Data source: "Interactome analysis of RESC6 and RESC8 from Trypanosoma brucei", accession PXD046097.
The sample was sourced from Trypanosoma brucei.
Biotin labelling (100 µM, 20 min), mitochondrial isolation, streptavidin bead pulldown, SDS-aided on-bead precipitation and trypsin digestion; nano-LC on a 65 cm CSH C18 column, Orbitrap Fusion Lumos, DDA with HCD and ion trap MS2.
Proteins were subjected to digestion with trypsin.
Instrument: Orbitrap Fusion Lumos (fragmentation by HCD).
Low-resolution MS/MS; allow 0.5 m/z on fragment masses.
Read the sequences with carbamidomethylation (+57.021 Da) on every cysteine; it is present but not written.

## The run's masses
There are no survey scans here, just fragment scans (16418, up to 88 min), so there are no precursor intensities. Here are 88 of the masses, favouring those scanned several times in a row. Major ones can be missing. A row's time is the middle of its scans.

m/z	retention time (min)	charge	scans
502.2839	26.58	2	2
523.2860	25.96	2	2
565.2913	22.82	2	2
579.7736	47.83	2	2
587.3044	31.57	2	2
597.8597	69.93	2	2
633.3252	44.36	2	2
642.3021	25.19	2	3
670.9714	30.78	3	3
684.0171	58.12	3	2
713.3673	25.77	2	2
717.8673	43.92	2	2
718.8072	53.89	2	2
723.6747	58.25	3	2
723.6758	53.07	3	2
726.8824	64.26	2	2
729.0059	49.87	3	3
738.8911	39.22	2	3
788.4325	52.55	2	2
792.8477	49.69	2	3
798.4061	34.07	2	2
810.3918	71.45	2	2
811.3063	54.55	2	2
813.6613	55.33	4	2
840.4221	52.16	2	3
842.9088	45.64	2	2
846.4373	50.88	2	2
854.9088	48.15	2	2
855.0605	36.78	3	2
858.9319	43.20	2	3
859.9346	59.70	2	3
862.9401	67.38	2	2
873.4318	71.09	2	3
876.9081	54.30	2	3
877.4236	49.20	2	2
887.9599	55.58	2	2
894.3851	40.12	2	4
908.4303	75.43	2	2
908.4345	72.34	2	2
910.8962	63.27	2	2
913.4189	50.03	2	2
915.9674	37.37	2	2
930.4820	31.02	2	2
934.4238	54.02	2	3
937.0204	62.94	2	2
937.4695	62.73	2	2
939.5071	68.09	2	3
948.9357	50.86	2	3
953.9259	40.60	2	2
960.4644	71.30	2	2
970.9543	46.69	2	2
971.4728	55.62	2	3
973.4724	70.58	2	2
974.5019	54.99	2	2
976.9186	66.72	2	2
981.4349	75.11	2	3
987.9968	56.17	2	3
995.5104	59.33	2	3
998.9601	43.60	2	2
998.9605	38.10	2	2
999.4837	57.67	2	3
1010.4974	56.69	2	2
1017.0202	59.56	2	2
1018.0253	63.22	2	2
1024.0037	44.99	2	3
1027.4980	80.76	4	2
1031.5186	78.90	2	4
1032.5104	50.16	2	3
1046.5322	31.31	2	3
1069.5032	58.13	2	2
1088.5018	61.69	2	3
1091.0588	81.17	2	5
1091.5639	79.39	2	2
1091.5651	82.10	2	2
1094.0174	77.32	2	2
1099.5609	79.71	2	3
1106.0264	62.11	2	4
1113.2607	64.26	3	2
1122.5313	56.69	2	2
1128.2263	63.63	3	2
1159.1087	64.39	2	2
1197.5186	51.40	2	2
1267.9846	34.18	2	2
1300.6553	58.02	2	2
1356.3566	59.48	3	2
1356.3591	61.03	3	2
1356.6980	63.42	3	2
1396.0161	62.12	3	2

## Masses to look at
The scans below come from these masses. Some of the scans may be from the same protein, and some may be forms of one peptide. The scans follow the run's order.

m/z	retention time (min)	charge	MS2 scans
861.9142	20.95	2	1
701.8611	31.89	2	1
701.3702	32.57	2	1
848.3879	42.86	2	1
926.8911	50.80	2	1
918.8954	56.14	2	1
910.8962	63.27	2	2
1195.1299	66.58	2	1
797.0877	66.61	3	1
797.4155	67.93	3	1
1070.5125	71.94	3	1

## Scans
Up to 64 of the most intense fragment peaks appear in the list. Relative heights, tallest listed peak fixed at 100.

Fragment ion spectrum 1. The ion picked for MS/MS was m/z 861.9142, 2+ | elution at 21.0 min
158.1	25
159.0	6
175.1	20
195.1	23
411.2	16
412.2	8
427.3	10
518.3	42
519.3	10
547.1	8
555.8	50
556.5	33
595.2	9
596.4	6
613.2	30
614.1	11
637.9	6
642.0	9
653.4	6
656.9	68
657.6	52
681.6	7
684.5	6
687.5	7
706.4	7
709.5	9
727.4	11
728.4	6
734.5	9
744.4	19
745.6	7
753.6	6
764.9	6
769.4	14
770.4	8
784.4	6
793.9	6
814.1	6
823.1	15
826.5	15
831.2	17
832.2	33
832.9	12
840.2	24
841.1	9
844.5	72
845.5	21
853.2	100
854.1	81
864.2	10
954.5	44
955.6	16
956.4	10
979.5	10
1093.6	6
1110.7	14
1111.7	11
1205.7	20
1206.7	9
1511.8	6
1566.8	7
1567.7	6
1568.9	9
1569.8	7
Sequence: HGTDSDRPLPEGQGTR
Probability: 90%
Protein: Uncharacterized protein (Tb07.22O10.380, Q57XN5)
Fragment annotation:
158.1 y1-NH3
175.1 y1
195.1 b2
411.2 b4
518.3 y5
519.3 y5 13C
555.8 y10(2+)
595.2 b6-H2O
613.2 b6
614.1 b6 13C
656.9 y12(2+)
727.4 y7-NH3
728.4 y7-NH3 13C
744.4 y7
745.6 y7 13C
764.9 y14(2+)
769.4 b7
770.4 b7 13C
784.4 y15-H2O(2+)
853.2 parent-H2O(2+)
954.5 y9
955.6 y9 13C
979.5 b9
1093.6 y10-NH3
1110.7 y10
1111.7 y10 13C
1205.7 b11
1206.7 b11 13C
1511.8 y14-NH3

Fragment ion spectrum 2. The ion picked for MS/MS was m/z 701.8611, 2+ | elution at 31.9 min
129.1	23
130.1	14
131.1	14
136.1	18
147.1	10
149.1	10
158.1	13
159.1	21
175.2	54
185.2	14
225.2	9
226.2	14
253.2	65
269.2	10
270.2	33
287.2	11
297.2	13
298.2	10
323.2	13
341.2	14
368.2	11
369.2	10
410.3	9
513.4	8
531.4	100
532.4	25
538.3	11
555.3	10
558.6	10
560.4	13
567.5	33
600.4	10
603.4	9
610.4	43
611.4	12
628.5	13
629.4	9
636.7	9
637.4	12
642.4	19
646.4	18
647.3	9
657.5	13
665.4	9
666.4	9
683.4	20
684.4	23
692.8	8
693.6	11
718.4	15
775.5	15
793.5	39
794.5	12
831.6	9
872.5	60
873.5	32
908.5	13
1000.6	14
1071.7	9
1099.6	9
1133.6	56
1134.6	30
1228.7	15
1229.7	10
Sequence: IRPQDFN(+0.98)GAVER
Probability: 99%
Protein: Uncharacterized protein (TB927.1.4230, Q4GYF5)
Fragment annotation:
158.1 y1-NH3
175.2 y1
253.2 b2-NH3
270.2 b2
287.2 y2-NH3
513.4 y5-H2O
531.4 y5
532.4 y5 13C
567.5 y10(2+)
610.4 b5
611.4 b5 13C
646.4 y6
647.3 y6 13C
775.5 y7-H2O
793.5 y7
794.5 y7 13C
872.5 b7
873.5 b7 13C
908.5 y8
1000.6 b9
1071.7 a10
1099.6 b10
1133.6 y10
1134.6 y10 13C
1228.7 b11
1229.7 b11 13C

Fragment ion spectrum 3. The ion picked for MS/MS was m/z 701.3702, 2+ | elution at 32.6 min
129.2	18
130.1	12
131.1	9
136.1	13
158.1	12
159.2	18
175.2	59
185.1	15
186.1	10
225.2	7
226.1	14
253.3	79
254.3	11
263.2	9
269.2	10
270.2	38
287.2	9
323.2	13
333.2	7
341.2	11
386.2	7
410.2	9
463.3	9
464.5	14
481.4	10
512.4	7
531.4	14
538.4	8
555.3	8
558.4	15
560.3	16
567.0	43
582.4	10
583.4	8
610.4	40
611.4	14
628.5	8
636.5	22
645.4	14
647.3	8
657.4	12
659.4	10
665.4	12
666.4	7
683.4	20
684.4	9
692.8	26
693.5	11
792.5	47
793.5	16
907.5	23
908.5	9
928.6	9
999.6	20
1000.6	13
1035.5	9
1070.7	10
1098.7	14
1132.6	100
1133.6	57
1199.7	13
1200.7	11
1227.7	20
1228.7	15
Relative to scan 2, the neutral mass is about 0.98 Da lighter. Recurring here: scan 2's b2, b5, y1, y5 and y10(2+).
Sequence: IRPQDFNGAVER
Probability: 99%
Protein: Uncharacterized protein (TB927.1.4230, Q4GYF5)
Fragment annotation:
175.2 y1
253.3 b2-NH3
270.2 b2
287.2 y2-NH3
323.2 y6(2+)
386.2 y3-NH3
531.4 y5
567.0 y10(2+)
582.4 a5
610.4 b5
611.4 b5 13C
645.4 y6
792.5 y7
793.5 y7 13C
907.5 y8
908.5 y8 13C
928.6 b8
999.6 b9
1000.6 b9 13C
1035.5 y9
1070.7 a10
1098.7 b10
1132.6 y10
1133.6 y10 13C
1199.7 a11
1227.7 b11
1228.7 b11 13C

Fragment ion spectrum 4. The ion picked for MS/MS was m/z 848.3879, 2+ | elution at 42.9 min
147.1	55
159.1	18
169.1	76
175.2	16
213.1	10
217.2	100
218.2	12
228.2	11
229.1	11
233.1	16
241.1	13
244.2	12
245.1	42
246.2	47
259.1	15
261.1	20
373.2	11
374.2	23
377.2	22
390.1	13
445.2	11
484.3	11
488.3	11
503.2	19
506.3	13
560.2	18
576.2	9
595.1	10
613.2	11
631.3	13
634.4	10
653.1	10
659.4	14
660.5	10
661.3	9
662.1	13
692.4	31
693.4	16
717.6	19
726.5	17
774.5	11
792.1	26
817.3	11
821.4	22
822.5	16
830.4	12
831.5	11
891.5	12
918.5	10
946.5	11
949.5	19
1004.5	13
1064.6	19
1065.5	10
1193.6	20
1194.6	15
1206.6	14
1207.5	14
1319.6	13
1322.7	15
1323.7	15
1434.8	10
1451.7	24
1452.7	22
Sequence: IMEEEDKEWEMVK
Probability: 99%
Protein: Uncharacterized protein (TB927.1.4230, Q4GYF5)
Fragment annotation:
147.1 y1
159.1 Imm-W
217.2 a2
228.2 y2-H2O
245.1 b2
246.2 y2
374.2 b3
377.2 y3
488.3 y4-H2O
503.2 b4
506.3 y4
692.4 y5
693.4 y5 13C
726.5 y11(2+)
792.1 y12(2+)
821.4 y6
949.5 y7
1004.5 b8
1064.6 y8
1065.5 y8 13C
1193.6 y9
1194.6 y9 13C
1319.6 b10
1322.7 y10
1323.7 y10 13C
1451.7 y11
1452.7 y11 13C

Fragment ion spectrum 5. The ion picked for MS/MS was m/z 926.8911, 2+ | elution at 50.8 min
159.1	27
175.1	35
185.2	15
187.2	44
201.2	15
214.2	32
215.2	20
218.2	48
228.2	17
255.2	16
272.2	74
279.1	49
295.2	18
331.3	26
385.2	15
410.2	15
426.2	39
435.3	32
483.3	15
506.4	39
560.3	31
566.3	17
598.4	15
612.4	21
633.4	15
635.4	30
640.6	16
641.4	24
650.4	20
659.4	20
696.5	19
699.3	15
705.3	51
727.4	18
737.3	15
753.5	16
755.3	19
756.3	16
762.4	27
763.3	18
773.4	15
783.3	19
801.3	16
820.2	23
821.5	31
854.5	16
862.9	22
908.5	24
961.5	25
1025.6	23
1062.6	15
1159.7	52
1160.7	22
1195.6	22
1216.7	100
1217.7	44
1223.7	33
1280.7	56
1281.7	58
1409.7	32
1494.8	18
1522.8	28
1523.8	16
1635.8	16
Sequence: YDFM(+15.99)GPTGM(+15.99)WEAYPR
Probability: 99%
Protein: Uncharacterized protein (TB927.1.4230, Q4GYF5)
Fragment annotation:
159.1 Imm-W
175.1 y1
255.2 y2-NH3
272.2 y2
279.1 b2
426.2 b3
435.3 y3
506.4 y4
612.4 y10(2+) or b5-H2O
635.4 y5
699.3 a6
727.4 b6
821.5 y6
1025.6 y8
1223.7 y10
1280.7 y11

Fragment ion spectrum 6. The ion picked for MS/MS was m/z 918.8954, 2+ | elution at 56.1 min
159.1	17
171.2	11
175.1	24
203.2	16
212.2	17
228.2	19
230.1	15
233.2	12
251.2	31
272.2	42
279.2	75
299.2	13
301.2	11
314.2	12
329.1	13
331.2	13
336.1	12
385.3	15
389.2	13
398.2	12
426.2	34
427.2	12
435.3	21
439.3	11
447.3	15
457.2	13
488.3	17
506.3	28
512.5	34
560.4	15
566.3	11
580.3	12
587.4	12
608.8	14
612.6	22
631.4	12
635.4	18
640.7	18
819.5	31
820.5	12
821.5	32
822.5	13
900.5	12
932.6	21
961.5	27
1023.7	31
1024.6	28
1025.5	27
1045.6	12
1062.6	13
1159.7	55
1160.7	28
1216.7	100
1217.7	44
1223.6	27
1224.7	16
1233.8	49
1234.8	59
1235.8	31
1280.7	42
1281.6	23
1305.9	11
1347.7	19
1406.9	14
Compared with scan 5, this peptide measures about 15.99 Da lighter. The peaks in common include scan 5's y2, y3, y4, y5, y6, y8, y10 and y11.
Sequence: YDFMGPTGM(+15.99)WEAYPR
Probability: 99%
Protein: Uncharacterized protein (TB927.1.4230, Q4GYF5)
Fragment annotation:
159.1 Imm-W
175.1 y1
251.2 a2
272.2 y2
279.2 b2
398.2 a3
426.2 b3
427.2 b3 13C
435.3 y3
488.3 y4-H2O
506.3 y4
612.6 y10(2+)
635.4 y5
821.5 y6
822.5 y6 13C
1025.5 y8
1223.6 y10
1224.7 y10 13C
1280.7 y11
1281.6 y11 13C

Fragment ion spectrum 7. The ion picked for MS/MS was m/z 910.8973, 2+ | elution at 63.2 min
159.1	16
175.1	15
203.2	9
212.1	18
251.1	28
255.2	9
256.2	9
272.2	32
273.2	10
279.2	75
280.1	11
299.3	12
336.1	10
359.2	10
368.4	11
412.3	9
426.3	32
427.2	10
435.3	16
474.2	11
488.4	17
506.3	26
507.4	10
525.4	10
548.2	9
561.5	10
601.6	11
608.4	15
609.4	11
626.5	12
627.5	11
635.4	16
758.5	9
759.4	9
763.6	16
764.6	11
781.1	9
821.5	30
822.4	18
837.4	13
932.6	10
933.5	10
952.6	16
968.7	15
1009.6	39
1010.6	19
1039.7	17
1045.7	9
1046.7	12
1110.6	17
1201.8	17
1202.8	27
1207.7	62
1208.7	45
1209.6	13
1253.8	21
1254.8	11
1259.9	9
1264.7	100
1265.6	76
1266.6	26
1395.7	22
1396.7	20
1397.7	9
Compared with scan 6, this peptide measures about 16.00 Da lighter. The peaks in common include scan 6's b2, b3, y1, y2, y3, y4, y5 and y6. Moved by the same mass: scan 6's y8 to 1009.6, y10 to 1207.7, y11 to 1264.7.
Sequence: YDFMGPTGMWEAYPR
Probability: 99%
Protein: Uncharacterized protein (TB927.1.4230, Q4GYF5)
Fragment annotation:
159.1 Imm-W
175.1 y1
251.1 a2
272.2 y2
279.2 b2
426.3 b3
427.2 b3 13C
435.3 y3
488.4 y4-H2O
506.3 y4
507.4 y4 13C
635.4 y5
821.5 y6
822.4 y6 13C
952.6 y7
1009.6 y8
1010.6 y8 13C
1110.6 y9
1207.7 y10
1208.7 y10 13C
1264.7 y11
1265.6 y11 13C
1395.7 y12
1396.7 y12 13C

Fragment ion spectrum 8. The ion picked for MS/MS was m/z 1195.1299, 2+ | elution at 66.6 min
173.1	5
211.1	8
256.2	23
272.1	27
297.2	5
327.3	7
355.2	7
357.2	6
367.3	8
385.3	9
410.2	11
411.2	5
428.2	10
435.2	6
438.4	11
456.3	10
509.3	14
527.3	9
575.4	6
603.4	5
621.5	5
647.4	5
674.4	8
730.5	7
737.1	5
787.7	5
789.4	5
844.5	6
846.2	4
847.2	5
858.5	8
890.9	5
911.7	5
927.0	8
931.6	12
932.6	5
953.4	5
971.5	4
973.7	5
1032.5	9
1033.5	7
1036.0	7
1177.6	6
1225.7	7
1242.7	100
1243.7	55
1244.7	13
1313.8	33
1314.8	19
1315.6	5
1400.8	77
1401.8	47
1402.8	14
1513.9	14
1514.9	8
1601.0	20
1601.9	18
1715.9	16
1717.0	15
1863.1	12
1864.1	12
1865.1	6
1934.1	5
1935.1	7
Sequence: AALVTAFDSISAPLTSNGSNSIPR
Probability: 99%
Protein: Uncharacterized protein (Tb07.22O10.380, Q57XN5)
Fragment annotation:
256.2 b3
272.1 y2
327.3 a4
355.2 b4
367.3 y3-H2O
385.3 y3
428.2 a5
438.4 b5-H2O
456.3 b5
509.3 b6-H2O
527.3 b6
674.4 b7
730.5 y7
789.4 b8
844.5 y8
858.5 b9-H2O
931.6 y9
932.6 y9 13C
971.5 b10-H2O
1032.5 y10
1033.5 y10 13C
1225.7 y12-NH3
1242.7 y12
1243.7 y12 13C
1313.8 y13
1314.8 y13 13C
1400.8 y14
1401.8 y14 13C
1513.9 y15
1514.9 y15 13C
1601.0 y16
1601.9 y16 13C
1715.9 y17
1717.0 b18
1863.1 y18
1864.1 y18 13C
1934.1 y19
1935.1 y19 13C

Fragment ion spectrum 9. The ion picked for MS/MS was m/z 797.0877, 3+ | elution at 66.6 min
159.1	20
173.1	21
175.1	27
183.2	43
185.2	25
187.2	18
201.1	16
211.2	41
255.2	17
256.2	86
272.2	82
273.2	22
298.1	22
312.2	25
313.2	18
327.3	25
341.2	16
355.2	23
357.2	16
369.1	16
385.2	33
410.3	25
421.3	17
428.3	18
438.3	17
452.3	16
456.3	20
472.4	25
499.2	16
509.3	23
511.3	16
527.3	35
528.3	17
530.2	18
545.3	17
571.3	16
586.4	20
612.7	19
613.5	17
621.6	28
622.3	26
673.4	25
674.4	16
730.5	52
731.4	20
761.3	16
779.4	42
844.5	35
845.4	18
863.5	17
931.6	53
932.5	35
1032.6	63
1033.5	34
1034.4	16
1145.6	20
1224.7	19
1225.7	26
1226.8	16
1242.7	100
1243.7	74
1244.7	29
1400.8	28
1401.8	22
Same neutral mass as scan 8, at another charge and at about the same time. The peaks in common include that scan's y2, y3, y7, y8, y9, y10, y12 and y14.
Sequence: AALVTAFDSISAPLTSNGSNSIPR
Probability: 99%
Protein: Uncharacterized protein (Tb07.22O10.380, Q57XN5)
Fragment annotation:
175.1 y1
255.2 y2-NH3
256.2 b3
272.2 y2
327.3 a4
355.2 b4
385.2 y3
438.3 b5-H2O
456.3 b5
472.4 y4
509.3 b6-H2O
527.3 b6
528.3 b6 13C
586.4 y5
673.4 y6
730.5 y7
731.4 y7 13C
844.5 y8
845.4 y8 13C
931.6 y9
932.5 y9 13C
1032.6 y10
1033.5 y10 13C
1145.6 y11
1224.7 y12-H2O
1225.7 y12-NH3
1226.8 y12-NH3 13C
1242.7 y12
1243.7 y12 13C
1400.8 y14
1401.8 y14 13C

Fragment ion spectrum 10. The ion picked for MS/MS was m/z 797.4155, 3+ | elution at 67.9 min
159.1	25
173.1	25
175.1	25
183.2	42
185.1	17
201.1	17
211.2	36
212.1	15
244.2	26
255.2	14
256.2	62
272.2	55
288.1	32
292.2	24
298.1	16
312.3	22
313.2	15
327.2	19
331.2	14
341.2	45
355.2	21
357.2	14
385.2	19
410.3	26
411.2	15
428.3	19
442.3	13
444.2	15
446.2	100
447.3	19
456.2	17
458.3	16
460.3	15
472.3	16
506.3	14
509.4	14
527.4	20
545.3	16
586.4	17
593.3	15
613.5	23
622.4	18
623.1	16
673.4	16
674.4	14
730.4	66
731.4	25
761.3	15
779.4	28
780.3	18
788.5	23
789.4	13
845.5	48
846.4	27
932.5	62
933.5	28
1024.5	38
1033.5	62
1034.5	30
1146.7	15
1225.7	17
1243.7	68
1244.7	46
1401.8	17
Against scan 8, this peptide measures about 0.98 Da heavier. Shared peaks include that scan's b3, b4, b5, b6, y2, y3 and y7.
Sequence: AALVTAFDSISAPLTSN(+0.98)GSNSIPR
Probability: 98%
Protein: Uncharacterized protein (Tb07.22O10.380, Q57XN5)
Fragment annotation:
175.1 y1
255.2 y2-NH3
256.2 b3
272.2 y2
355.2 b4
385.2 y3
428.3 a5
456.2 b5
472.3 y4
509.4 b6-H2O
527.4 b6
586.4 y5
613.5 y12-H2O(2+)
622.4 y12(2+)
623.1 b13(2+)
673.4 y6
730.4 y7
731.4 y7 13C
845.5 y8
846.4 y8 13C
932.5 y9
933.5 y9 13C
1033.5 y10
1034.5 y10 13C
1146.7 y11
1243.7 y12
1244.7 y12 13C
1401.8 y14

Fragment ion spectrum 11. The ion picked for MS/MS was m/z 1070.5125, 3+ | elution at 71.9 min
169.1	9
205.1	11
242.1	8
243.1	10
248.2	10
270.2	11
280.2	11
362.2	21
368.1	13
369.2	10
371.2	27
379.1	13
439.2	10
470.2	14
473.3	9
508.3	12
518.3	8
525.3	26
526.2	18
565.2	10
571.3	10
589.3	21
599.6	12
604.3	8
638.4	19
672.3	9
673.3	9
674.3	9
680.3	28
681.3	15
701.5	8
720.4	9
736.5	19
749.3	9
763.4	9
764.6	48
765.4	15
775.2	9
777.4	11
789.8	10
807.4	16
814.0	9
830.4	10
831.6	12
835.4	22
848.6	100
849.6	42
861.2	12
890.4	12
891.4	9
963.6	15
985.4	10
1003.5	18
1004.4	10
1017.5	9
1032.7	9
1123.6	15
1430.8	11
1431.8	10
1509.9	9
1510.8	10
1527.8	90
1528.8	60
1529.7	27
Sequence: LEQVCFAPLSAYGM(+15.99)VPGSYCDPLLYNTK
Probability: 99%
Protein: Uncharacterized protein (TB927.1.4230, Q4GYF5)
Fragment annotation:
243.1 b2
248.2 y2
362.2 y3
371.2 b3
470.2 b4
525.3 y4
638.4 y5
764.6 y13(2+)
777.4 b6
814.0 y14(2+)
830.4 b7-H2O
848.6 y7
849.6 y7 13C
890.4 b16(2+)
963.6 y8
1123.6 y9
1430.8 y12
1431.8 y12 13C
1510.8 y13-NH3
1527.8 y13
1528.8 y13 13C

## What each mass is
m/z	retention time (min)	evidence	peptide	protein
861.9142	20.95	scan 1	HGTDSDRPLPEGQGTR	Tb07.22O10.380
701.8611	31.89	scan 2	IRPQDFN(+0.98)GAVER	Uncharacterized protein (Q4GYF5)
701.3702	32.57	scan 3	IRPQDFNGAVER	Uncharacterized protein (Q4GYF5)
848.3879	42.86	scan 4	IMEEEDKEWEMVK	Uncharacterized protein (Q4GYF5)
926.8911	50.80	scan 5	YDFM(+15.99)GPTGM(+15.99)WEAYPR	Uncharacterized protein (Q4GYF5)
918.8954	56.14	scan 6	YDFMGPTGM(+15.99)WEAYPR	Uncharacterized protein (Q4GYF5)
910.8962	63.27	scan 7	YDFMGPTGMWEAYPR	Uncharacterized protein (Q4GYF5)
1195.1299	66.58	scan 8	AALVTAFDSISAPLTSNGSNSIPR	Tb07.22O10.380
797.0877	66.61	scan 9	AALVTAFDSISAPLTSNGSNSIPR	Tb07.22O10.380
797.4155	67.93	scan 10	AALVTAFDSISAPLTSN(+0.98)GSNSIPR	Tb07.22O10.380
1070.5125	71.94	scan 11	LEQVCFAPLSAYGM(+15.99)VPGSYCDPLLYNTK	Uncharacterized protein (Q4GYF5)

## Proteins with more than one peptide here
- Scans 1, 8, 9 and 10: 2 peptides of Uncharacterized protein (Tb07.22O10.380, Q57XN5). These scans cover residues 219-242 and 587-602 of its 951 residues.
- Scans 2, 3, 4, 5, 6, 7 and 11: 4 peptides of Uncharacterized protein (TB927.1.4230, Q4GYF5). These scans cover residues 76-103, 176-190, 231-243 and 258-269 of its 426 residues.